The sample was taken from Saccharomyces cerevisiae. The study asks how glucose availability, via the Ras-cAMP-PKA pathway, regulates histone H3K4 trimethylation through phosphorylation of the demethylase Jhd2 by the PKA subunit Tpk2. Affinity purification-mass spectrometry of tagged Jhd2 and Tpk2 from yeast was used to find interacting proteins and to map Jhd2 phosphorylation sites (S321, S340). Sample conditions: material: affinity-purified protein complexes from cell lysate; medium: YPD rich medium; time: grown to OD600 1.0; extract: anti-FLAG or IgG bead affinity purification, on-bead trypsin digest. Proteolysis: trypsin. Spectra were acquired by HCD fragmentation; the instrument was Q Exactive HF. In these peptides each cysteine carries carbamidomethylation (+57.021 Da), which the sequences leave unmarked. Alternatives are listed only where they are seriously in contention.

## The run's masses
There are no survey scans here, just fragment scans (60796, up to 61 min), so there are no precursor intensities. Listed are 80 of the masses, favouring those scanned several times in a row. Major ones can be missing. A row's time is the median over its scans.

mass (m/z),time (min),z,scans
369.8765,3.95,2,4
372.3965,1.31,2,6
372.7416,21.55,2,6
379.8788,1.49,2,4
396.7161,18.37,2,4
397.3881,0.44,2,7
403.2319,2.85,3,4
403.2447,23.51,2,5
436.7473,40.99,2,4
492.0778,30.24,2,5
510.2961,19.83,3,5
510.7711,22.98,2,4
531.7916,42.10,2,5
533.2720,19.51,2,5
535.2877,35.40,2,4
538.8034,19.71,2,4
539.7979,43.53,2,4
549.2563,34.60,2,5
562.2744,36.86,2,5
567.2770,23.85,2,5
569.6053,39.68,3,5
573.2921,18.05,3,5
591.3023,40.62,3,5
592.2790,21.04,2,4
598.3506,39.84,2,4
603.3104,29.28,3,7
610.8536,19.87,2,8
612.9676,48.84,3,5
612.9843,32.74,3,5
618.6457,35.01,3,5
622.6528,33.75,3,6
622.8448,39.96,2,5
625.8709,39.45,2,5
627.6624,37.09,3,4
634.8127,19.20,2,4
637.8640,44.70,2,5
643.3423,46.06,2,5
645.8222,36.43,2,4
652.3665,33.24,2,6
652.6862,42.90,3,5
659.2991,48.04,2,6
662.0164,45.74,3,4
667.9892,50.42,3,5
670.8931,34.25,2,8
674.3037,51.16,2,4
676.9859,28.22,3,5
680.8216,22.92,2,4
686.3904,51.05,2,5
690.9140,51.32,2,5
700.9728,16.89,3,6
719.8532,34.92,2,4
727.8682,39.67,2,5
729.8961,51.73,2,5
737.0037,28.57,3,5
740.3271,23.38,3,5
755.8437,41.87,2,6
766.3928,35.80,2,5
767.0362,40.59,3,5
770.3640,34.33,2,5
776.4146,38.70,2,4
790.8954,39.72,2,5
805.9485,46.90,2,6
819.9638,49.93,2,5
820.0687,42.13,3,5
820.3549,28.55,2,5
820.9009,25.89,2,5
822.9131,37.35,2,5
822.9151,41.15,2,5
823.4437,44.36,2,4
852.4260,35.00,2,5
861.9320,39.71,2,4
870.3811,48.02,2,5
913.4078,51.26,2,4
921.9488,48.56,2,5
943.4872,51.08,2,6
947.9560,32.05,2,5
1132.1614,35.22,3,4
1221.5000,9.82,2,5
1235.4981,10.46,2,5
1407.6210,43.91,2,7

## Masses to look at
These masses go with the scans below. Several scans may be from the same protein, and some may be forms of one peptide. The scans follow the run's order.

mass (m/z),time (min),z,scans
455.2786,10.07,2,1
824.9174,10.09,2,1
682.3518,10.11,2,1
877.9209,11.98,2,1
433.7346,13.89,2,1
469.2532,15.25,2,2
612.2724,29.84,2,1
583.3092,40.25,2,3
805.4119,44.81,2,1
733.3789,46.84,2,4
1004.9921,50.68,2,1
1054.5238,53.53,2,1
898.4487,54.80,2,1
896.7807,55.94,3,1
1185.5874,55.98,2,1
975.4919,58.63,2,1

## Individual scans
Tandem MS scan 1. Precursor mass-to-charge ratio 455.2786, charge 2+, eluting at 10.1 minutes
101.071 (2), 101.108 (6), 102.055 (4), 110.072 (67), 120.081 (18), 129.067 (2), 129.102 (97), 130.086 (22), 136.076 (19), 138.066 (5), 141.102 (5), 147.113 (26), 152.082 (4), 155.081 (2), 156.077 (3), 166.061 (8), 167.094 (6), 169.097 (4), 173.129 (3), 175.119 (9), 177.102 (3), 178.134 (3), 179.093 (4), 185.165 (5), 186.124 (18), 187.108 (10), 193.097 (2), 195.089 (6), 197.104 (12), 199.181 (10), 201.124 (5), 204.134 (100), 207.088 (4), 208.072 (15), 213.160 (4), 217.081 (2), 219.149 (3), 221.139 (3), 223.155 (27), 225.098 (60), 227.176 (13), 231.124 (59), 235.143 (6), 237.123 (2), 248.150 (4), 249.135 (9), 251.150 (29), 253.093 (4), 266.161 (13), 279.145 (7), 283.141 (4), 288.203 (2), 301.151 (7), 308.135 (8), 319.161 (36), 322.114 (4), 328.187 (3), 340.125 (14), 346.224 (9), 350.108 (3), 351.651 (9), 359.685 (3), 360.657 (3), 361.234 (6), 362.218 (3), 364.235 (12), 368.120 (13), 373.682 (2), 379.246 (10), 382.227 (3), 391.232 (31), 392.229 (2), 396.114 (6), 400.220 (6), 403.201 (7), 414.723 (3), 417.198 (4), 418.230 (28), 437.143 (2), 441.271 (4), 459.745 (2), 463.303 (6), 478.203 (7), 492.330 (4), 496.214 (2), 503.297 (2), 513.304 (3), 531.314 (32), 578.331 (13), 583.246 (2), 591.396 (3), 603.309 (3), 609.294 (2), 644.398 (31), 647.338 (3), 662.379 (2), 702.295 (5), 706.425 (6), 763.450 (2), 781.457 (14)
Interpreted peaks: 147.113 is y(1) +K, 204.134 is y(2) +G, 319.161 is y(3) +D, 418.230 is y(4) +V, 531.314 is y(5) +I, 644.398 is y(6) +I, 781.457 is y(7) +H, 391.232 is y(7) 2+, 266.161 is b(2) +KH, 379.246 is b(3) +I, 492.330 is b(4) +I, 591.396 is b(5) +V, 706.425 is b(6) +D, 763.450 is b(7) +G, 382.227 is b(7) 2+, 129.102 is y(1)-H2O, 130.086 is y(1)-NH3, 186.124 is y(2)-H2O, 187.108 is y(2)-NH3, 301.151 is y(3)-H2O, 400.220 is y(4)-H2O, 513.304 is y(5)-H2O, 248.150 is b(2)-H2O, 249.135 is b(2)-NH3, 361.234 is b(3)-H2O, 362.218 is b(3)-NH3, 101.108 is a(1), 185.165 is int. IV-CO, 199.181 is int. II-CO, 213.160 is int. IV, 223.155 is int. HI-CO, 227.176 is int. II, 251.150 is int. HI, 328.187 is int. IVD, 364.235 is int. HII, 441.271 is int. IIVD, 463.303 is int. HIIV, 110.072 is imm H
Best candidate: KHIIVDGK (99%)

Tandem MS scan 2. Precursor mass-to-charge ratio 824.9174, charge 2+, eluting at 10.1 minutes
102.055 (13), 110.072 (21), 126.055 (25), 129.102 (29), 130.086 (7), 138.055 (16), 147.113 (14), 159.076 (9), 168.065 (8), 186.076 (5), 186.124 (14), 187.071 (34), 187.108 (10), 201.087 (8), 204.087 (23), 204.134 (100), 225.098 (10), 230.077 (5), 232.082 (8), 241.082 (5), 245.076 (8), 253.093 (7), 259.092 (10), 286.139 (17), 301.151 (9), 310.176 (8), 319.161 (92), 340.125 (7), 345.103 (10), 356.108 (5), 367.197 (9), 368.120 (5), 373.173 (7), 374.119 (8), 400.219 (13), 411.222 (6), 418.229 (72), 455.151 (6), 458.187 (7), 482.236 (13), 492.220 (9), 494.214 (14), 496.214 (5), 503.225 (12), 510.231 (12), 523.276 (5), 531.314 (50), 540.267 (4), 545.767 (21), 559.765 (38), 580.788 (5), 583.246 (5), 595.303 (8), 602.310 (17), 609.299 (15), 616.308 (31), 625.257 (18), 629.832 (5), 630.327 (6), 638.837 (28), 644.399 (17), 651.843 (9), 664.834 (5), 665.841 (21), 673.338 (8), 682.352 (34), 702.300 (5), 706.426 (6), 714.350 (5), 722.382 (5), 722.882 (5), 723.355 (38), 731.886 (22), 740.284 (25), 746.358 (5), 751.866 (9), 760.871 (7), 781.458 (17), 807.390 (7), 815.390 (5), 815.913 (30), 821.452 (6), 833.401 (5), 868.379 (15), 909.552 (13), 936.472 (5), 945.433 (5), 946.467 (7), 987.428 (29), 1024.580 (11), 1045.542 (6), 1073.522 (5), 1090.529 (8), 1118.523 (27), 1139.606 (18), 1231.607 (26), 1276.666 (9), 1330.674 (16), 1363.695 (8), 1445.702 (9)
Relative to scan 1, the neutral mass is about 739.28 Da heavier. Recurring here: that scan's y(1), y(2), y(3), y(4), y(5), y(6) and y(7). Moved by the same mass, divided by the ion's charge: scan 1's b(3) to 1118.523 (b(10) here), b(4) to 1231.607 (b(11) here), b(5) to 1330.674 (b(12) here), b(6) to 1445.702 (b(13) here), b(7) 2+ to 751.866 (b(14) 2+ here).
Interpreted peaks: 147.113 is y(1) +K, 204.134 is y(2) +G, 319.161 is y(3) +D, 418.229 is y(4) +V, 531.314 is y(5) +I, 644.399 is y(6) +I, 781.458 is y(7) +H, 909.552 is y(8) +K, 1024.580 is y(9) +D, 1139.606 is y(10) +D, 1276.666 is y(11) +H, 638.837 is y(11) 2+, 1363.695 is y(12) +S, 682.352 is y(12) 2+, 731.886 is y(13) 2+ +V, 187.071 is b(2) +GE, 286.139 is b(3) +V, 373.173 is b(4) +S, 510.231 is b(5) +H, 625.257 is b(6) +D, 740.284 is b(7) +D, 868.379 is b(8) +K, 503.225 is b(9) 2+ +H, 1118.523 is b(10) +I, 559.765 is b(10) 2+, 1231.607 is b(11) +I, 616.308 is b(11) 2+, 1330.674 is b(12) +V, 665.841 is b(12) 2+, 1445.702 is b(13) +D, 723.355 is b(13) 2+, 751.866 is b(14) 2+ +G, 129.102 is y(1)-H2O, 130.086 is y(1)-NH3, 186.124 is y(2)-H2O, 187.108 is y(2)-NH3, 301.151 is y(3)-H2O, 400.219 is y(4)-H2O, 629.832 is y(11)-H2O 2+, 630.327 is y(11)-NH3 2+, 722.882 is y(13)-H2O 2+, 492.220 is b(5)-H2O, 987.428 is b(9)-H2O, 494.214 is b(9)-H2O 2+, 714.350 is b(13)-H2O 2+, 159.076 is a(2), 482.236 is a(5), 1090.529 is a(10), 815.913 is p-H2O 2+, 225.098 is int. SH, 253.093 is int. HD, 340.125 is int. SHD, 368.120 is int. HDD, 455.151 is int. SHDD, 496.214 is int. HDDK, 102.055 is imm E, 110.072 is imm H
Best candidate: GEVSHDDKHIIVDGK (99%)

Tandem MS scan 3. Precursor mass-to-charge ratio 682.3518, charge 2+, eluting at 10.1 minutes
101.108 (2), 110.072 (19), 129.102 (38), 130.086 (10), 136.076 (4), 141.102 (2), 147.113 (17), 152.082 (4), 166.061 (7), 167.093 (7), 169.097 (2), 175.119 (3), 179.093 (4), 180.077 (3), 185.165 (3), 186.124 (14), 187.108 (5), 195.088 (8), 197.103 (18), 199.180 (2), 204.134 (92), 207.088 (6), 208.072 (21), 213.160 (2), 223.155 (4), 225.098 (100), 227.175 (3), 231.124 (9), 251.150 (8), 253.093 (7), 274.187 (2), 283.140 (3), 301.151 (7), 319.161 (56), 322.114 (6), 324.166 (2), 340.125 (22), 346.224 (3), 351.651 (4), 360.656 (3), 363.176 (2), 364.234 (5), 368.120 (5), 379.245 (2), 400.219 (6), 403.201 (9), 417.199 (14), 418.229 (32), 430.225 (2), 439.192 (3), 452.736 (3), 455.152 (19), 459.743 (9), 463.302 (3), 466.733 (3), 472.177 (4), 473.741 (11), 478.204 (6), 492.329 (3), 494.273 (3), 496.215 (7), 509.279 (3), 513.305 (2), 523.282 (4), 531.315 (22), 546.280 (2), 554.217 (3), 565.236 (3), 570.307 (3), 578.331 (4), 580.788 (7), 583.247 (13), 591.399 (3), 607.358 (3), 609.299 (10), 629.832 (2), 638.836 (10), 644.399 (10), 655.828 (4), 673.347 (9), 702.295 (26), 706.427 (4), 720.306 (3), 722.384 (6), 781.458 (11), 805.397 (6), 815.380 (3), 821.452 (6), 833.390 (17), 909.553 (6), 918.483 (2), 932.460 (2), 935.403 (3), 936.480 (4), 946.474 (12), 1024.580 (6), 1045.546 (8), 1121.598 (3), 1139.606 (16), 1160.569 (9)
Relative to scan 2, this peptide measures about 285.13 Da lighter. The peaks in common include scan 2's y(4), y(5), y(6), y(7), y(8), y(9), y(10) and y(11) 2+. Moved by the same mass, divided by the ion's charge: scan 2's b(5) to 225.098 (b(2) here), b(6) to 340.125 (b(3) here), b(7) to 455.152 (b(4) here), b(8) to 583.247 (b(5) here), b(9) 2+ to 360.656 (b(6) 2+ here).
Interpreted peaks: 147.113 is y(1) +K, 204.134 is y(2) +G, 319.161 is y(3) +D, 418.229 is y(4) +V, 531.315 is y(5) +I, 644.399 is y(6) +I, 781.458 is y(7) +H, 909.553 is y(8) +K, 1024.580 is y(9) +D, 1139.606 is y(10) +D, 570.307 is y(10) 2+, 638.836 is y(11) 2+ +H, 225.098 is b(2) +SH, 340.125 is b(3) +D, 455.152 is b(4) +D, 583.247 is b(5) +K, 720.306 is b(6) +H, 360.656 is b(6) 2+, 833.390 is b(7) +I, 417.199 is b(7) 2+, 946.474 is b(8) +I, 473.741 is b(8) 2+, 1045.546 is b(9) +V, 1160.569 is b(10) +D, 580.788 is b(10) 2+, 609.299 is b(11) 2+ +G, 129.102 is y(1)-H2O, 130.086 is y(1)-NH3, 186.124 is y(2)-H2O, 187.108 is y(2)-NH3, 301.151 is y(3)-H2O, 400.219 is y(4)-H2O, 513.305 is y(5)-H2O, 1121.598 is y(10)-H2O, 629.832 is y(11)-H2O 2+, 207.088 is b(2)-H2O, 322.114 is b(3)-H2O, 565.236 is b(5)-H2O, 702.295 is b(6)-H2O, 351.651 is b(6)-H2O 2+, 815.380 is b(7)-H2O, 197.103 is a(2), 805.397 is a(7), 918.483 is a(8), 673.347 is p-H2O 2+, 185.165 is int. IV-CO, 199.180 is int. II-CO, 213.160 is int. IV, 223.155 is int. HI-CO, 227.175 is int. II, 251.150 is int. HI, 253.093 is int. HD, 364.234 is int. HII, 368.120 is int. HDD, 379.245 is int. KHI, 463.302 is int. HIIV, 492.329 is int. KHII, 494.273 is int. DKHI, 496.215 is int. HDDK, 101.108 is imm K, 110.072 is imm H
Best candidate: SHDDKHIIVDGK (99%)

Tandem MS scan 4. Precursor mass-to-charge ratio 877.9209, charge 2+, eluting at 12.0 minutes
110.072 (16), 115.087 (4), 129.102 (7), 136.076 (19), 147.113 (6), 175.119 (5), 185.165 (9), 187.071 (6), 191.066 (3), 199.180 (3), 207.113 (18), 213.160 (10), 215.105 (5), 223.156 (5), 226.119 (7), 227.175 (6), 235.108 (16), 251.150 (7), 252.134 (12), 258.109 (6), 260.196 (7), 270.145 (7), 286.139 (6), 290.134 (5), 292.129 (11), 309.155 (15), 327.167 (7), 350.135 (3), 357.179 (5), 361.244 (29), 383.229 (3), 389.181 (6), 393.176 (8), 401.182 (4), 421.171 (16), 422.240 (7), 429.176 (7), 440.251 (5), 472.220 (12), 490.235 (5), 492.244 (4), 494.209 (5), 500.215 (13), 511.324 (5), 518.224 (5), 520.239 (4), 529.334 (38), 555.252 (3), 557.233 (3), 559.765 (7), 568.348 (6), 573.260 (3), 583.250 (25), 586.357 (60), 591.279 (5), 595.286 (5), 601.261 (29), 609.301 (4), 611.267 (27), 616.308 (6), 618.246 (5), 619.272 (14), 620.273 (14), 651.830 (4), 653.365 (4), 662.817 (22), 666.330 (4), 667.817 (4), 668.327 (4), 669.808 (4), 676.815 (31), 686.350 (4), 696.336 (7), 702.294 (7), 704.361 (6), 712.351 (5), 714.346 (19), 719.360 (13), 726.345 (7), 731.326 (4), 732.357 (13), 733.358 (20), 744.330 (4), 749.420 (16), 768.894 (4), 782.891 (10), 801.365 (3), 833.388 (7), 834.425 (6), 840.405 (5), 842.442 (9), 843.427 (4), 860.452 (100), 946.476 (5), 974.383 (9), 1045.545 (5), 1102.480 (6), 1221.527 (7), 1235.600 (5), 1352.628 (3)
Interpreted peaks: 191.066 is y(2) +DG, 290.134 is y(3) +V, 653.365 is y(6) +HII, 1235.600 is y(11), 732.357 is y(13) 2+ +EV, 235.108 is b(2) +YA, 292.129 is b(3) +G, 421.171 is b(4) +E, 520.239 is b(5) +V, 744.330 is b(7) +SH, 974.383 is b(9) +DD, 1102.480 is b(10) +K, 620.273 is b(11) 2+ +H, 1352.628 is b(12) +I, 676.815 is b(12) 2+, 733.358 is b(13) 2+ +I, 782.891 is b(14) 2+ +V, 840.405 is b(15) 2+ +D, 609.301 is y(11)-H2O 2+, 1221.527 is b(11)-H2O, 611.267 is b(11)-H2O 2+, 207.113 is a(2), 393.176 is a(4), 492.244 is a(5), 258.109 is int. AGE, 286.139 is int. GEV, 357.179 is int. AGEV, 110.072 is imm H, 136.076 is imm Y
Best candidate: YAGEVSHDDKHIIVDG (99%)

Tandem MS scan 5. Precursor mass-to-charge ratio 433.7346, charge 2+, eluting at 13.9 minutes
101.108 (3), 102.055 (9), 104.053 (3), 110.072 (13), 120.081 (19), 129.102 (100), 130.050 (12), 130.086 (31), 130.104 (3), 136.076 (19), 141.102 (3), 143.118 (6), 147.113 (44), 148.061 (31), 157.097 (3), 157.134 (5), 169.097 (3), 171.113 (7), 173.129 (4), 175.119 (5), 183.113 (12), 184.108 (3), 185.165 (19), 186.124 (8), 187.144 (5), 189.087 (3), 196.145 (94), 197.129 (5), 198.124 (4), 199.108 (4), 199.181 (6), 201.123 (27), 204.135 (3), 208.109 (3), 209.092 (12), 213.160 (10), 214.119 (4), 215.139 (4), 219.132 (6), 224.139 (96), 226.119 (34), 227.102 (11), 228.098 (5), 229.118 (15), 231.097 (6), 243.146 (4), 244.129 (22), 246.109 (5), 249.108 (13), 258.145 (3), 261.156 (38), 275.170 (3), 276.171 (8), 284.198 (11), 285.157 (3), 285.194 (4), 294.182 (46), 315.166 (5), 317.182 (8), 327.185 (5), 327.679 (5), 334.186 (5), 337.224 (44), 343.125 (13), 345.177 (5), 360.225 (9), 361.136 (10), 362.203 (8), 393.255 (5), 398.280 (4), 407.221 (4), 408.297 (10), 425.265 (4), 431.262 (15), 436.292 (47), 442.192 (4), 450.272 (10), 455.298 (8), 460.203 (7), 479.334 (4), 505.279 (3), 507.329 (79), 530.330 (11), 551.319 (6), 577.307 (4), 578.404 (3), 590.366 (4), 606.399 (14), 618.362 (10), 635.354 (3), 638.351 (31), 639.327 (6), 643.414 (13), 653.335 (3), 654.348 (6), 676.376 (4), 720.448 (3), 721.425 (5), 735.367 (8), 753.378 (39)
Interpreted peaks: 147.113 is y(1) +K, 294.182 is y(2) +F, 450.272 is y(4) +GV, 551.319 is y(5) +T, 638.351 is y(6) +S, 753.378 is y(7) +D, 229.118 is b(2) +ID, 129.102 is y(1)-H2O, 130.086 is y(1)-NH3, 276.171 is y(2)-H2O, 735.367 is y(7)-H2O, 201.123 is a(2), 228.098 is int. STG-H2O, 246.109 is int. STG, 258.145 is int. TGV, 345.177 is int. STGV, 361.136 is int. DSTG, 101.108 is imm K, 120.081 is imm F, 130.104 is y(1)-H2O M+1
Best candidate: IDSTGVFK (99%)

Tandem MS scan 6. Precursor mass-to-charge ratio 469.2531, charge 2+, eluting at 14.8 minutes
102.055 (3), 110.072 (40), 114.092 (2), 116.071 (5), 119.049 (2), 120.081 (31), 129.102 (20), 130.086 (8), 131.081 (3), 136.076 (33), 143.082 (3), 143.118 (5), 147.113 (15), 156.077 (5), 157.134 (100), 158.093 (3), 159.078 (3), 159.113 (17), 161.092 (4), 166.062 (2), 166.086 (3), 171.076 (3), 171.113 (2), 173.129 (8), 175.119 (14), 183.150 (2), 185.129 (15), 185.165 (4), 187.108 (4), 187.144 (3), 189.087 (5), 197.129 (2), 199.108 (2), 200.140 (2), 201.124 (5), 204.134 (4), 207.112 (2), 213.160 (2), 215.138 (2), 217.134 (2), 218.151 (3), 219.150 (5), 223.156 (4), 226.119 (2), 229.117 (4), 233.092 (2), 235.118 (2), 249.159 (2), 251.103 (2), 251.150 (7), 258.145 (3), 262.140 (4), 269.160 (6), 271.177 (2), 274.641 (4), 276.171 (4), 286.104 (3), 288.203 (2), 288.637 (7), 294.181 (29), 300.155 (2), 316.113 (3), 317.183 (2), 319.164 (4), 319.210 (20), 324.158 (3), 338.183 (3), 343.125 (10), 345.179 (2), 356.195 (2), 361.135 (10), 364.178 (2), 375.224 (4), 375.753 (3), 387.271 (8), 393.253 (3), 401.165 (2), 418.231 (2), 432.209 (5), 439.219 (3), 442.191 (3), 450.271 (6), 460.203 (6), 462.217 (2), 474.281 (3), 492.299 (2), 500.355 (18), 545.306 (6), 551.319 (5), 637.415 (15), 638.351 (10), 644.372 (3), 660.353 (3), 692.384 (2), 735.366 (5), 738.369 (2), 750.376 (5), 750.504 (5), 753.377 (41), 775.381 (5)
Compared with scan 5, the neutral mass is about 71.04 Da heavier. Recurring here: that scan's y(1), y(2), y(4), y(5), y(6) and y(7). Shifted by that mass: that scan's b(2) to 300.155 (b(3) here).
Interpreted peaks: 147.113 is y(1) +K, 294.181 is y(2) +F, 393.253 is y(3) +V, 450.271 is y(4) +G, 551.319 is y(5) +T, 638.351 is y(6) +S, 753.377 is y(7) +D, 185.129 is b(2) +AI, 300.155 is b(3) +D, 129.102 is y(1)-H2O, 130.086 is y(1)-NH3, 276.171 is y(2)-H2O, 735.366 is y(7)-H2O, 157.134 is a(2), 258.145 is int. TGV, 345.179 is int. STGV, 361.135 is int. DSTG, 120.081 is imm F
Best candidate: AIDSTGVFK (99%)

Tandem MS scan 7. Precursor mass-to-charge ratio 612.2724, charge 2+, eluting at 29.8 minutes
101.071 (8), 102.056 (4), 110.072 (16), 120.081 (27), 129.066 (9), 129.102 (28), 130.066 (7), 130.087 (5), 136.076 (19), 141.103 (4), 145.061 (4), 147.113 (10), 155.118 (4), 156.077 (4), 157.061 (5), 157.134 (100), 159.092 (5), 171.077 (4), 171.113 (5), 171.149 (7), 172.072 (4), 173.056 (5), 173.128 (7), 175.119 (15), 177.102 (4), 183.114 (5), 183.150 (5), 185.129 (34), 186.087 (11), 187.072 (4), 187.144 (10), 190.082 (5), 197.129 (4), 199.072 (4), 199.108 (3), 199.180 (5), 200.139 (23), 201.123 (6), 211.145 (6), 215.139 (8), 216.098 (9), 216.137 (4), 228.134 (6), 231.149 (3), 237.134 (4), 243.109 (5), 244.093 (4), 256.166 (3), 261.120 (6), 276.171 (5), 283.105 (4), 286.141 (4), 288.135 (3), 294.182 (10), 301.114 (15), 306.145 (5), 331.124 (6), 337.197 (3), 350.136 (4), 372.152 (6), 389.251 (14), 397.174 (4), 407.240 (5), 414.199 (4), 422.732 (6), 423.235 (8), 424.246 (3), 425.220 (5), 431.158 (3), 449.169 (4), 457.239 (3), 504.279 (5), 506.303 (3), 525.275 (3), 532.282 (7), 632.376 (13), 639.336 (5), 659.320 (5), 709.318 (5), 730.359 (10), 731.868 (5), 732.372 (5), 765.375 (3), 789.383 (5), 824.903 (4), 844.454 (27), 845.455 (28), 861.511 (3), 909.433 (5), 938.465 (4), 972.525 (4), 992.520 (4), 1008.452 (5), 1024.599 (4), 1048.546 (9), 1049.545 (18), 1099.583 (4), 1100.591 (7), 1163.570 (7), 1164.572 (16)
Interpreted peaks: 147.113 is y(1) +K, 294.182 is y(2) +F, 425.220 is y(3) +M, 659.320 is y(5) +AY, 730.359 is y(6) +A, 1008.452 is y(8) +DY, 216.098 is b(2) +TN, 331.124 is b(3) +D, 129.102 is y(1)-H2O, 130.087 is y(1)-NH3, 276.171 is y(2)-H2O, 199.072 is b(2)-NH3, 120.081 is imm F, 136.076 is imm Y
Best candidate: TNDYAAYMFK (90%)

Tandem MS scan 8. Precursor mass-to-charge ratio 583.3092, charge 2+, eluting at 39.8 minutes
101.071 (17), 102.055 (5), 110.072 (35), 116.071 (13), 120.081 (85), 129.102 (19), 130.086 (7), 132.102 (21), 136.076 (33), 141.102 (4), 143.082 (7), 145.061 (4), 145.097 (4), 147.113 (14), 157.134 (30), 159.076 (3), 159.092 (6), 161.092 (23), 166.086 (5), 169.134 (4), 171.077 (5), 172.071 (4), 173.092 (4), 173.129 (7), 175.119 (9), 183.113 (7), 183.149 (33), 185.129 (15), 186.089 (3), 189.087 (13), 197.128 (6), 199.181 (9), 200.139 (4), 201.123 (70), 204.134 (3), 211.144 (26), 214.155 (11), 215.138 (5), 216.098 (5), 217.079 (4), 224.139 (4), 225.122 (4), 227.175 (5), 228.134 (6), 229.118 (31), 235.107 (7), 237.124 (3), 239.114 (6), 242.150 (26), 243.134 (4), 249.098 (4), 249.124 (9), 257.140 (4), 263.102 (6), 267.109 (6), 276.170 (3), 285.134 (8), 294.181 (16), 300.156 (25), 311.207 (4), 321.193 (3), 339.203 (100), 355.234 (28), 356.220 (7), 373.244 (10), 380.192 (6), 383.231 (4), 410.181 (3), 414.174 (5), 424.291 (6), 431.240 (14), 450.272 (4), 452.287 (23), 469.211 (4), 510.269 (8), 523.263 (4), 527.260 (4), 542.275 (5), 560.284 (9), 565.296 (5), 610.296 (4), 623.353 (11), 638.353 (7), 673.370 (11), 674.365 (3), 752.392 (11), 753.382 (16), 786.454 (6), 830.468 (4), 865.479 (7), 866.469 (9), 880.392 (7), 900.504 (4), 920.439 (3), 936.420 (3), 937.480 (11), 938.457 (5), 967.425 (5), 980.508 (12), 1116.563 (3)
Against scan 6, the neutral mass is about 228.11 Da heavier. Recurring here: scan 6's y(1), y(2), y(4), y(6) and y(7).
Interpreted peaks: 147.113 is y(1) +K, 294.181 is y(2) +F, 450.272 is y(4) +GV, 638.353 is y(6) +ST, 753.382 is y(7) +D, 866.469 is y(8) +I, 229.118 is b(2) +DI, 300.156 is b(3) +A, 129.102 is y(1)-H2O, 130.086 is y(1)-NH3, 276.170 is y(2)-H2O, 201.123 is a(2), 120.081 is imm F
Best candidate: DIAIDSTGVFK (90%)

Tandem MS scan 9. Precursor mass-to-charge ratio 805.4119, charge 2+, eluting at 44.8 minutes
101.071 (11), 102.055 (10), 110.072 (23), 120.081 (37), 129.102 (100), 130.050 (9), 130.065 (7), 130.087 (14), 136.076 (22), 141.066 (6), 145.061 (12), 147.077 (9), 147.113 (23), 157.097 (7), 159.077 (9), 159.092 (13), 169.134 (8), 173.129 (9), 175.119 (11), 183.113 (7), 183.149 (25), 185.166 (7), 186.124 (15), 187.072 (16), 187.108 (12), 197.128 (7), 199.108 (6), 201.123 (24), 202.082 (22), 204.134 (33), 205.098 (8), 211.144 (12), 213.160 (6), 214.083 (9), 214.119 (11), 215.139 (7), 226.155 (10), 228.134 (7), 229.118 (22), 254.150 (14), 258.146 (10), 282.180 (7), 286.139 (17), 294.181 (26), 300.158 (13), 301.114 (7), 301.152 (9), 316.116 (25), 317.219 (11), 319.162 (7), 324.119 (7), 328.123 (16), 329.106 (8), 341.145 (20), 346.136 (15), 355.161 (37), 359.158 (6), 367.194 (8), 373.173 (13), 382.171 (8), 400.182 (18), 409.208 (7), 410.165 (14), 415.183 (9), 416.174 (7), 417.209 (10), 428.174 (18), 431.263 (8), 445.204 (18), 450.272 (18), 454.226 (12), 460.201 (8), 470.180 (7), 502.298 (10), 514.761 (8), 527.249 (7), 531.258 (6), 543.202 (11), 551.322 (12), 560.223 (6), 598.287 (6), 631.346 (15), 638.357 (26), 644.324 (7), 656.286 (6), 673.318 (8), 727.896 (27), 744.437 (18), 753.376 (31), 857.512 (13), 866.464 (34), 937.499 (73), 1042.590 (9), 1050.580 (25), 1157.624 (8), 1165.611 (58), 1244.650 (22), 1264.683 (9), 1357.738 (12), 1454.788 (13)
Compared with scan 8, this peptide measures about 444.21 Da heavier. Shared peaks include that scan's y(1), y(2), y(4), y(6), y(7) and y(8). Shifted by that mass: that scan's b(2) to 673.318 (b(7) here).
Interpreted peaks: 147.113 is y(1) +K, 294.181 is y(2) +F, 450.272 is y(4) +GV, 551.322 is y(5) +T, 638.357 is y(6) +S, 753.376 is y(7) +D, 866.464 is y(8) +I, 937.499 is y(9) +A, 1050.580 is y(10) +I, 1165.611 is y(11) +D, 1264.683 is y(12) +V, 145.061 is b(2) +GS, 346.136 is b(4) +SN, 445.204 is b(5) +V, 673.318 is b(7) +DI, 129.102 is y(1)-H2O, 130.087 is y(1)-NH3, 214.083 is b(3)-H2O, 328.123 is b(4)-H2O, 329.106 is b(4)-NH3, 428.174 is b(5)-NH3, 543.202 is b(6)-NH3, 656.286 is b(7)-NH3, 417.209 is a(5), 258.146 is int. TGV, 300.158 is int. DIA, 301.152 is int. SNV, 120.081 is imm F
Best candidate: GSSNVDIAIDSTGVFK (90%)

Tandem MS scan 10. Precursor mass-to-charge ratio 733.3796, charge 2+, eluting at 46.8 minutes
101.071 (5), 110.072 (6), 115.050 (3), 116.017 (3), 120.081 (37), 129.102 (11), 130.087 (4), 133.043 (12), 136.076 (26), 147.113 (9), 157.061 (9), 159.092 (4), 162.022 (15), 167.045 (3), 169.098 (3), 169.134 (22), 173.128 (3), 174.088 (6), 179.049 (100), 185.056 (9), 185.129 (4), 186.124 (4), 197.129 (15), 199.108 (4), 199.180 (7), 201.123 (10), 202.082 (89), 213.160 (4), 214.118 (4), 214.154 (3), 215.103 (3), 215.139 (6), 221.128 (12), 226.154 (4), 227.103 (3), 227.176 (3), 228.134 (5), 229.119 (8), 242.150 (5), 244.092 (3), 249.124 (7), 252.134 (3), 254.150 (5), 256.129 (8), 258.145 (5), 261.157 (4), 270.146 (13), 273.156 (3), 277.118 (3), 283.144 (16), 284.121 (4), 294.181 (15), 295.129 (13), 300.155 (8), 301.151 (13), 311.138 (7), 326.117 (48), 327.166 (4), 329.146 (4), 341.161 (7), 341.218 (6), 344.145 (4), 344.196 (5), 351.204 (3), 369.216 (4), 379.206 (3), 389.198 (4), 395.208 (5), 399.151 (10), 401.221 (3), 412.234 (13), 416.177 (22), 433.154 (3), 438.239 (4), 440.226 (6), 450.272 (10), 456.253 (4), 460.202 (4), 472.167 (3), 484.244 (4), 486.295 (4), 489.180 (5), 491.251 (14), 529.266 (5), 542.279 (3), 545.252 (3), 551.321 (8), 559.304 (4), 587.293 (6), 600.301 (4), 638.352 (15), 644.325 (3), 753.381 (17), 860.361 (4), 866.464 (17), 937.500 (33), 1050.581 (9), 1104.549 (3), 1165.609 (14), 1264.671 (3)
Against scan 9, the neutral mass is about 144.06 Da lighter. Recurring here: scan 9's y(5), y(6), y(7), y(8), y(9), y(10), y(11) and y(12). Shifted by that mass: scan 9's b(7) to 529.266 (b(5) here).
Interpreted peaks: 147.113 is y(1) +K, 294.181 is y(2) +F, 450.272 is y(4) +GV, 551.321 is y(5) +T, 638.352 is y(6) +S, 753.381 is y(7) +D, 866.464 is y(8) +I, 937.500 is y(9) +A, 1050.581 is y(10) +I, 1165.609 is y(11) +D, 1264.671 is y(12) +V, 202.082 is b(2) +SN, 301.151 is b(3) +V, 416.177 is b(4) +D, 529.266 is b(5) +I, 600.301 is b(6) +A, 129.102 is y(1)-H2O, 130.087 is y(1)-NH3, 185.056 is b(2)-NH3, 283.144 is b(3)-H2O, 284.121 is b(3)-NH3, 399.151 is b(4)-NH3, 174.088 is a(2), 273.156 is a(3), 258.145 is int. TGV, 300.155 is int. DIA, 329.146 is int. NVD, 120.081 is imm F
Best candidate: SNVDIAIDSTGVFK (99%)

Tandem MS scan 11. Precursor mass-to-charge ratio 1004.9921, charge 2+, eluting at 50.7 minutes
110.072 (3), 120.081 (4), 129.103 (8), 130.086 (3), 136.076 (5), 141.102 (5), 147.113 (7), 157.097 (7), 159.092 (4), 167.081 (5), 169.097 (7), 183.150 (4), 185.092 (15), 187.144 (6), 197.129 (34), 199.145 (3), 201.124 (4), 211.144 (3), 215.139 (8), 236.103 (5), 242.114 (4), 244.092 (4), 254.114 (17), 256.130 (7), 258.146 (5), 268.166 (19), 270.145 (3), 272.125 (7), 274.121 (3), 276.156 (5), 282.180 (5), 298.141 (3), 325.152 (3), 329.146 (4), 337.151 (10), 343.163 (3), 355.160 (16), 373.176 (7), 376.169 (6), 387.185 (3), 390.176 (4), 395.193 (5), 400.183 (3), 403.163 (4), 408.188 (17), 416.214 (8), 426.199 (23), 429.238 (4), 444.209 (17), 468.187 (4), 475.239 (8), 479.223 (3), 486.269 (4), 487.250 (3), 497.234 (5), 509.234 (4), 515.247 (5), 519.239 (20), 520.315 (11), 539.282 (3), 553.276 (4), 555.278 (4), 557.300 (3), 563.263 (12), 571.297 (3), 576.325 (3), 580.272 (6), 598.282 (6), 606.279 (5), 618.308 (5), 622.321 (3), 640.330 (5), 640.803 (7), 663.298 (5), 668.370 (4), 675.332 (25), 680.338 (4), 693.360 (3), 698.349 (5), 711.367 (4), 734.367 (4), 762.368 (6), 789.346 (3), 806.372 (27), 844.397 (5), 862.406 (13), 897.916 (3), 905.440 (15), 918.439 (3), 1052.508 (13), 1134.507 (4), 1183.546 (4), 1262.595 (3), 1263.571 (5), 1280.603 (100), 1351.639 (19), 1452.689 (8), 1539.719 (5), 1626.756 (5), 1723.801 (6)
Interpreted peaks: 147.113 is y(1) +K, 276.156 is y(2) +E, 519.239 is y(4) +NE, 618.308 is y(5) +V, 675.332 is y(6) +G, 806.372 is y(7) +M, 905.440 is y(8) +V, 1052.508 is y(9) +F, 1183.546 is y(10) +M, 1280.603 is y(11) +P, 640.803 is y(11) 2+, 1351.639 is y(12) +A, 1452.689 is y(13) +T, 1539.719 is y(14) +S, 1626.756 is y(15) +S, 1723.801 is y(16) +P, 862.406 is y(16) 2+, 897.916 is y(17) 2+ +A, 215.139 is b(2) +IT, 557.300 is b(6), 129.103 is y(1)-H2O, 130.086 is y(1)-NH3, 258.146 is y(2)-H2O, 387.185 is y(3)-H2O, 789.346 is y(7)-NH3, 1262.595 is y(11)-H2O, 1263.571 is y(11)-NH3, 197.129 is b(2)-H2O, 268.166 is b(3)-H2O, 539.282 is b(6)-H2O, 640.330 is b(7)-H2O, 711.367 is b(8)-H2O, 187.144 is a(2), 141.102 is int. AP-CO, 157.097 is int. GV, 167.081 is int. PS-H2O, 169.097 is int. AP, 185.092 is int. PS, 244.092 is int. NE, 254.114 is int. PSS-H2O, 256.130 is int. APS, 270.145 is int. TAP, 272.125 is int. PSS, 325.152 is int. VNE-H2O, 343.163 is int. VNE, 376.169 is int. PMF, 400.183 is int. GVNE, 444.209 is int. PSSTA, 475.239 is int. PMFV, 606.279 is int. PMFVM, 663.298 is int. PMFVMG, 120.081 is imm F
Best candidate: ITAPSSTAPMFVMGVNEEK (99%)

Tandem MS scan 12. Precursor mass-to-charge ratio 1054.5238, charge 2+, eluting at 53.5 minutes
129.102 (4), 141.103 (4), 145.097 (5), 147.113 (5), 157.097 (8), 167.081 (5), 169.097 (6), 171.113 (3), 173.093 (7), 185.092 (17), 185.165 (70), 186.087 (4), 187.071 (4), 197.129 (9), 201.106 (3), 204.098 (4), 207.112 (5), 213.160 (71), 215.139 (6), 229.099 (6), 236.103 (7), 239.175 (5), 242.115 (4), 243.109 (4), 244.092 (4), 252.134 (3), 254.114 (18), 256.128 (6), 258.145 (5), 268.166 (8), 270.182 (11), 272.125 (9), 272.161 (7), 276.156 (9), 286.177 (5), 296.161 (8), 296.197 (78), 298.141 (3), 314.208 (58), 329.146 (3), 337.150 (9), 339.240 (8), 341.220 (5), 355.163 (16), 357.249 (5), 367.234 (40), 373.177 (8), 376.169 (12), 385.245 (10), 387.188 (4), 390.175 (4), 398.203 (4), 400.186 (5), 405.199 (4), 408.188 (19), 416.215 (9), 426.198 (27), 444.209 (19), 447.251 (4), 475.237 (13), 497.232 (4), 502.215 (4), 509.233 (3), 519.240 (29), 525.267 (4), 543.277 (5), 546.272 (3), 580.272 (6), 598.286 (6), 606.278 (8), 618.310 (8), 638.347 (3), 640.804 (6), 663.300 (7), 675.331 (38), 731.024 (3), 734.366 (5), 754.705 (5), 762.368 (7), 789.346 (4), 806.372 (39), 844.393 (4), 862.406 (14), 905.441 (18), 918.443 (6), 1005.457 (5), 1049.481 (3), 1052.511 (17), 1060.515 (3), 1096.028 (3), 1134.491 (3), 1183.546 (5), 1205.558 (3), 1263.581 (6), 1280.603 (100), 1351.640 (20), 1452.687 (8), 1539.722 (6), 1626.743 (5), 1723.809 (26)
Against scan 11, this peptide measures about 99.06 Da heavier. Shared peaks include that scan's y(11), y(11) 2+, y(12), y(13), y(14), y(15), y(16) and y(16) 2+. Shifted by that mass: scan 11's b(2) to 314.208 (b(3) here).
Interpreted peaks: 147.113 is y(1) +K, 276.156 is y(2) +E, 405.199 is y(3) +E, 519.240 is y(4) +N, 618.310 is y(5) +V, 675.331 is y(6) +G, 806.372 is y(7) +M, 905.441 is y(8) +V, 1052.511 is y(9) +F, 1183.546 is y(10) +M, 1280.603 is y(11) +P, 640.804 is y(11) 2+, 1351.640 is y(12) +A, 1452.687 is y(13) +T, 1539.722 is y(14) +S, 1626.743 is y(15) +S, 1723.809 is y(16) +P, 862.406 is y(16) 2+, 213.160 is b(2) +VI, 314.208 is b(3) +T, 385.245 is b(4) +A, 129.102 is y(1)-H2O, 258.145 is y(2)-H2O, 387.188 is y(3)-H2O, 502.215 is y(4)-NH3, 789.346 is y(7)-NH3, 1263.581 is y(11)-NH3, 296.197 is b(3)-H2O, 367.234 is b(4)-H2O, 638.347 is b(7)-H2O, 185.165 is a(2), 357.249 is a(4), 141.103 is int. AP-CO, 145.097 is int. TA-CO, 157.097 is int. GV, 167.081 is int. PS-H2O, 169.097 is int. AP, 173.093 is int. TA, 185.092 is int. PS, 197.129 is int. IT-H2O, 201.106 is int. PM-CO, 215.139 is int. IT, 229.099 is int. PM, 244.092 is int. NE, 254.114 is int. PSS-H2O, 256.128 is int. APS, 268.166 is int. ITA-H2O, 272.125 is int. PSS, 286.177 is int. ITA, 376.169 is int. PMF, 400.186 is int. GVNE, 444.209 is int. PSSTA, 475.237 is int. PMFV, 606.278 is int. PMFVM, 663.300 is int. PMFVMG
Best candidate: VITAPSSTAPMFVMGVNEEK (99%)

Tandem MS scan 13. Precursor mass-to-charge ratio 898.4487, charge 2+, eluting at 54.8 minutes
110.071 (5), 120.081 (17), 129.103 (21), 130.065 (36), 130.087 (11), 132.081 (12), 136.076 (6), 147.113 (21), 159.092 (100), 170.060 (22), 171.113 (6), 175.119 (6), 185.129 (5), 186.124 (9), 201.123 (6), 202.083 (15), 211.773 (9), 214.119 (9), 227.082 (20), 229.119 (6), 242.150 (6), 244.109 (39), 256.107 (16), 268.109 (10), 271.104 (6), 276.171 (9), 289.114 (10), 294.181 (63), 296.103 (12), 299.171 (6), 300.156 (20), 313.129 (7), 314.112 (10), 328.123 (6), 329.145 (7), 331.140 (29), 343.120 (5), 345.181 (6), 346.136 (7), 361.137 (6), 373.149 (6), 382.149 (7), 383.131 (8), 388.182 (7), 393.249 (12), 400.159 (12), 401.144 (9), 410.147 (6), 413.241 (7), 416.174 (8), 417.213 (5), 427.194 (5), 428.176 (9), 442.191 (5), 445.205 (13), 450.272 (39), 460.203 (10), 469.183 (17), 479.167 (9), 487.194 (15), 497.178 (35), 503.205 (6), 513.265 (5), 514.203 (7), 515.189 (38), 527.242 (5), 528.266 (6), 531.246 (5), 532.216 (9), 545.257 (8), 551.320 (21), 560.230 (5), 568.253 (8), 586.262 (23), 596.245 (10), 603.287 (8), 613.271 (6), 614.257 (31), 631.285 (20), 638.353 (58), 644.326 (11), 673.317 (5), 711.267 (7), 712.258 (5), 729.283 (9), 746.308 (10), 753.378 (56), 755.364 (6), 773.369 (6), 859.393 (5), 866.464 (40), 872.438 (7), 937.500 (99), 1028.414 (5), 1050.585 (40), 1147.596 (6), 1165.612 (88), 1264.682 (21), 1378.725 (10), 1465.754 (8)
Relative to scan 9, the neutral mass is about 186.07 Da heavier. The peaks in common include that scan's y(5), y(6), y(7), y(8), y(9), y(10), y(11) and y(12). Moved by the same mass: scan 9's b(2) to 331.140 (b(3) here), b(4) to 532.216 (b(5) here), b(5) to 631.285 (b(6) here), b(7) to 859.393 (b(8) here).
Interpreted peaks: 147.113 is y(1) +K, 294.181 is y(2) +F, 393.249 is y(3) +V, 450.272 is y(4) +G, 551.320 is y(5) +T, 638.353 is y(6) +S, 753.378 is y(7) +D, 866.464 is y(8) +I, 937.500 is y(9) +A, 1050.585 is y(10) +I, 1165.612 is y(11) +D, 1264.682 is y(12) +V, 1378.725 is y(13) +N, 1465.754 is y(14) +S, 244.109 is b(2) +WG, 331.140 is b(3) +S, 532.216 is b(5) +SN, 631.285 is b(6) +V, 746.308 is b(7) +D, 859.393 is b(8) +I, 129.103 is y(1)-H2O, 130.087 is y(1)-NH3, 276.171 is y(2)-H2O, 1147.596 is y(11)-H2O, 313.129 is b(3)-H2O, 400.159 is b(4)-H2O, 514.203 is b(5)-H2O, 515.189 is b(5)-NH3, 613.271 is b(6)-H2O, 614.257 is b(6)-NH3, 729.283 is b(7)-NH3, 603.287 is a(6), 185.129 is int. IA, 186.124 is int. NV-CO, 201.123 is int. DI-CO, 202.083 is int. SN, 214.119 is int. NV, 229.119 is int. DI, 271.104 is int. SSN-H2O, 289.114 is int. SSN, 300.156 is int. DIA, 329.145 is int. NVD, 346.136 is int. GSSN, 361.137 is int. DSTG, 388.182 is int. SSNV, 413.241 is int. DIAI, 120.081 is imm F, 159.092 is imm W
Best candidate: WGSSNVDIAIDSTGVFK (99%)

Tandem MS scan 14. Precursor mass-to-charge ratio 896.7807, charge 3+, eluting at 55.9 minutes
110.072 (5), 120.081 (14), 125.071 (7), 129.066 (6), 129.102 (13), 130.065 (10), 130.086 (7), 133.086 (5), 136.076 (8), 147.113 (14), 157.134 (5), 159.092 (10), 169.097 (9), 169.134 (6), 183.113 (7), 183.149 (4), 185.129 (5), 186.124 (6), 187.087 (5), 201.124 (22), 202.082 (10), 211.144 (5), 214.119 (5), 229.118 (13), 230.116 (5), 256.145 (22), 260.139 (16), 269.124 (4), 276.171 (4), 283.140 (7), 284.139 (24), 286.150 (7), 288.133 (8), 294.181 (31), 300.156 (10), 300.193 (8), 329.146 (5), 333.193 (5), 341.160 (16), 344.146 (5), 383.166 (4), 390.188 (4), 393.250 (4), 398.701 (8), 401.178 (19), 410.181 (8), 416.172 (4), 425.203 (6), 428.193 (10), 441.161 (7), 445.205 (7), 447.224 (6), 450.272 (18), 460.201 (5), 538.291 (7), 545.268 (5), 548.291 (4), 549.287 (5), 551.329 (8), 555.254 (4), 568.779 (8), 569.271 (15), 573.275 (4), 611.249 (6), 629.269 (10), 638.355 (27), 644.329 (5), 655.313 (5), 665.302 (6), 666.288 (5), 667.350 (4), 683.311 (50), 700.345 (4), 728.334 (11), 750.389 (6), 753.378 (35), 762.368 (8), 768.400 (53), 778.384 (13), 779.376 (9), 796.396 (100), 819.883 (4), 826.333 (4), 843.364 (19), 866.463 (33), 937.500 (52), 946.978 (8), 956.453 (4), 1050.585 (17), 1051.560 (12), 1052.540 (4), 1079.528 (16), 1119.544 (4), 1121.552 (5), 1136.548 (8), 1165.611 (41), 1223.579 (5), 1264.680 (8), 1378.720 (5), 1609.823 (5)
Against scan 13, this peptide measures about 892.44 Da heavier. Shared peaks include that scan's y(6), y(7), y(8), y(9), y(10), y(11), y(12) and y(13). Shifted by that mass: that scan's b(2) to 1136.548 (b(10) here), b(3) to 1223.579 (b(11) here).
Interpreted peaks: 147.113 is y(1) +K, 294.181 is y(2) +F, 393.250 is y(3) +V, 450.272 is y(4) +G, 638.355 is y(6) +ST, 753.378 is y(7) +D, 866.463 is y(8) +I, 937.500 is y(9) +A, 1050.585 is y(10) +I, 1165.611 is y(11) +D, 1264.680 is y(12) +V, 1378.720 is y(13) +N, 1609.823 is y(16) +GSS, 946.978 is y(18) 2+ +PW, 286.150 is b(2) +ER, 401.178 is b(3) +D, 569.271 is b(5) +PA, 683.311 is b(6) +N, 796.396 is b(7) +L, 398.701 is b(7) 2+, 447.224 is b(8) 2+ +P, 1079.528 is b(9) +W, 1136.548 is b(10) +G, 568.779 is b(10) 2+, 1223.579 is b(11) +S, 762.368 is b(14) 2+ +SNV, 819.883 is b(15) 2+ +D, 129.102 is y(1)-H2O, 130.086 is y(1)-NH3, 276.171 is y(2)-H2O, 269.124 is b(2)-NH3, 383.166 is b(3)-H2O, 665.302 is b(6)-H2O, 666.288 is b(6)-NH3, 778.384 is b(7)-H2O, 779.376 is b(7)-NH3, 390.188 is b(7)-NH3 2+, 655.313 is a(6), 768.400 is a(7), 157.134 is int. IA-CO, 169.097 is int. PA, 183.149 is int. LP-CO, 185.129 is int. IA, 186.124 is int. NV-CO, 201.124 is int. DI-CO, 202.082 is int. SN, 211.144 is int. LP, 214.119 is int. NV, 229.118 is int. DI, 256.145 is int. PW-CO, 283.140 is int. PAN, 284.139 is int. PW, 300.156 is int. DIA, 329.146 is int. NVD, 341.160 is int. PWG, 428.193 is int. PWGS, 629.269 is int. PWGSSN, 120.081 is imm F, 159.092 is imm W
Best candidate: ERDPANLPWGSSNVDIAIDSTGVFK (99%)

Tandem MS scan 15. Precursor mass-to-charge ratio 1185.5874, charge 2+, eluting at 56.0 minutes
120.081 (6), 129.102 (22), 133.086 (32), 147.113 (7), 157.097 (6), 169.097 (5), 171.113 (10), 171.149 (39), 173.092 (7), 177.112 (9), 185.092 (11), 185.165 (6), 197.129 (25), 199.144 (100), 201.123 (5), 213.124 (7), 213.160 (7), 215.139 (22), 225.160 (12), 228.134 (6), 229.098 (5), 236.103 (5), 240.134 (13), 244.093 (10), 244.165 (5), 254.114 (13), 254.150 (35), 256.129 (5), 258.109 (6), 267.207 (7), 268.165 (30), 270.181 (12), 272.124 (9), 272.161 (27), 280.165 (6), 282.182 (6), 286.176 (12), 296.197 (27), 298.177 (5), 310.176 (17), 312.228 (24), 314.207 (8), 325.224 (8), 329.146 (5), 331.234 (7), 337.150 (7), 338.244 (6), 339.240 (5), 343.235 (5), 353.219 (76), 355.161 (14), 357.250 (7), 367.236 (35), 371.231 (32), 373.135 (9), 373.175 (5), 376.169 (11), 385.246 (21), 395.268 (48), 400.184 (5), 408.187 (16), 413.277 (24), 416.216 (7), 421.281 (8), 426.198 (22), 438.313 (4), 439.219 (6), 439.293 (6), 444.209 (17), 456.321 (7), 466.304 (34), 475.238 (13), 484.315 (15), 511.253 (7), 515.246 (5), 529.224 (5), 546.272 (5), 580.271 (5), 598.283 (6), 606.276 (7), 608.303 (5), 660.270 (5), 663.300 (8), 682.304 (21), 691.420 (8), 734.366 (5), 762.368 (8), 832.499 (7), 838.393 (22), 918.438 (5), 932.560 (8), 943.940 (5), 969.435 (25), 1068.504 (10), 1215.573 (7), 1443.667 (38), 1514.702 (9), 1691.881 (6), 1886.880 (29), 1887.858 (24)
Interpreted peaks: 310.176 is y(2) +KY, 439.219 is y(3) +E, 682.304 is y(5) +NE, 838.393 is y(7) +GV, 969.435 is y(8) +M, 1068.504 is y(9) +V, 1215.573 is y(10) +F, 1443.667 is y(12) +PM, 1514.702 is y(13) +A, 1886.880 is y(17), 943.940 is y(17) 2+, 199.144 is b(2) +VV, 312.228 is b(3) +I, 413.277 is b(4) +T, 484.315 is b(5) +A, 395.268 is b(4)-H2O, 466.304 is b(5)-H2O, 171.149 is a(2), 456.321 is a(5), 254.114 is int. PSS-H2O, 256.129 is int. APS, 268.165 is int. ITA-H2O, 272.124 is int. PSS, 286.176 is int. ITA, 296.197 is int. VIT-H2O, 314.207 is int. VIT, 373.135 is int. NEE, 376.169 is int. PMF, 385.246 is int. VITA, 400.184 is int. GVNE, 444.209 is int. PSSTA, 475.238 is int. PMFV, 606.276 is int. PMFVM, 663.300 is int. PMFVMG, 120.081 is imm F
Best candidate: VVITAPSSTAPMFVMGVNEEKY (99%)

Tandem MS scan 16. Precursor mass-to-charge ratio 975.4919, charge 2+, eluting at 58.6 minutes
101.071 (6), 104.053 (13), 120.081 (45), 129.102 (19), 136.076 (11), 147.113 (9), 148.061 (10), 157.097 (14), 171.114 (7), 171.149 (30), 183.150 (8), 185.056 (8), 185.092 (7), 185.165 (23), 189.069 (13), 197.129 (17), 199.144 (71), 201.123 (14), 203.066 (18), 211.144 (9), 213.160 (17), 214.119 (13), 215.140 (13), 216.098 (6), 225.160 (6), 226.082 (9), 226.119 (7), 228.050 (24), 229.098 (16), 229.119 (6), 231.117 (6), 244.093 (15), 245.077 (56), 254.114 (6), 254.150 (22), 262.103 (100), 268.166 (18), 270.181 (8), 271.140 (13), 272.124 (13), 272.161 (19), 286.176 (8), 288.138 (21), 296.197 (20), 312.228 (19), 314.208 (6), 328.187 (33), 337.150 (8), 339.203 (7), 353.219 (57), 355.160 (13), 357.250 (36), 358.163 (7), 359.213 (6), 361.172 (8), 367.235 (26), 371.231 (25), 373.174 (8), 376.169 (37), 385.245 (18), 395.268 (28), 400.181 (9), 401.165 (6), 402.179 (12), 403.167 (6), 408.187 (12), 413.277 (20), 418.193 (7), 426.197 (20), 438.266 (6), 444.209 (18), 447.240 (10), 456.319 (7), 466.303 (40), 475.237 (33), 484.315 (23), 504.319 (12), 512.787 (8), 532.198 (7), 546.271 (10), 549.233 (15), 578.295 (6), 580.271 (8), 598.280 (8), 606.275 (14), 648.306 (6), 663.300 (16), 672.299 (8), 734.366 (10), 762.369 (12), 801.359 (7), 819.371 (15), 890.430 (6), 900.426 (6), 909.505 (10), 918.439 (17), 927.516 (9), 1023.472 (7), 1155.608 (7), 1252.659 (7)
Relative to scan 15, the neutral mass is about 420.19 Da lighter. Recurring here: that scan's b(2), b(3), b(4) and b(5). Moved by the same mass: scan 15's y(7) to 418.193 (y(4) here), y(8) to 549.233 (y(5) here), y(9) to 648.306 (y(6) here), y(12) to 1023.472 (y(9) here).
Interpreted peaks: 148.061 is y(1) +E, 262.103 is y(2) +N, 361.172 is y(3) +V, 418.193 is y(4) +G, 549.233 is y(5) +M, 648.306 is y(6) +V, 1023.472 is y(9) +PMF, 199.144 is b(2) +VV, 312.228 is b(3) +I, 413.277 is b(4) +T, 484.315 is b(5) +A, 927.516 is b(10), 1155.608 is b(12) +PM, 244.093 is y(2)-H2O, 245.077 is y(2)-NH3, 400.181 is y(4)-H2O, 401.165 is y(4)-NH3, 395.268 is b(4)-H2O, 466.303 is b(5)-H2O, 909.505 is b(10)-H2O, 171.149 is a(2), 456.319 is a(5), 254.114 is int. PSS-H2O, 268.166 is int. ITA-H2O, 271.140 is int. GVN, 272.124 is int. PSS, 286.176 is int. ITA, 288.138 is int. VMG, 296.197 is int. VIT-H2O, 314.208 is int. VIT, 373.174 is int. PSST, 376.169 is int. PMF, 385.245 is int. VITA, 402.179 is int. MGVN, 444.209 is int. PSSTA, 475.237 is int. PMFV, 606.275 is int. PMFVM, 663.300 is int. PMFVMG, 104.053 is imm M, 120.081 is imm F
Best candidate: VVITAPSSTAPMFVMGVNE (99%)

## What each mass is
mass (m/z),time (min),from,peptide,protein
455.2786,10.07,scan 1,KHIIVDGK,TDH3
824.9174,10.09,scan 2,GEVSHDDKHIIVDGK,TDH3
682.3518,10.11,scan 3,SHDDKHIIVDGK,TDH3
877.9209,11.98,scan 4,YAGEVSHDDKHIIVDG,TDH3 (or a close relative)
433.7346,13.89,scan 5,IDSTGVFK,TDH3 (or a close relative)
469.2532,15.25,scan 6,AIDSTGVFK,TDH3 (or a close relative)
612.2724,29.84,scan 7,TNDYAAYMFK,TDH3
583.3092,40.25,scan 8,DIAIDSTGVFK,TDH3 (or a close relative)
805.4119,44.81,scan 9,GSSNVDIAIDSTGVFK,TDH3
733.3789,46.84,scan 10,SNVDIAIDSTGVFK,TDH3
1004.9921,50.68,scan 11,ITAPSSTAPMFVMGVNEEK,TDH3 (or a close relative)
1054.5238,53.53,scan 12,VITAPSSTAPMFVMGVNEEK,TDH3 (or a close relative)
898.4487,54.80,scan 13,WGSSNVDIAIDSTGVFK,TDH3
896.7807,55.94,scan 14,ERDPANLPWGSSNVDIAIDSTGVFK,TDH3
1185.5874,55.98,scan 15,VVITAPSSTAPMFVMGVNEEKY,TDH3 (or a close relative)
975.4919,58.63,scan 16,VVITAPSSTAPMFVMGVNE,TDH3 (or a close relative)

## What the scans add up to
- Scans 1, 2, 3, 4, 5, 6, 7, 8, 9, 10, 11, 12, 13, 14, 15 and 16: 16 peptides of Glyceraldehyde-3-phosphate dehydrogenase 3 (TDH3, P00359). These scans cover residues 37-46, 54-70, 77-101 and 117-138 of its 332 residues. 8 of the peptides could also come from a close relative.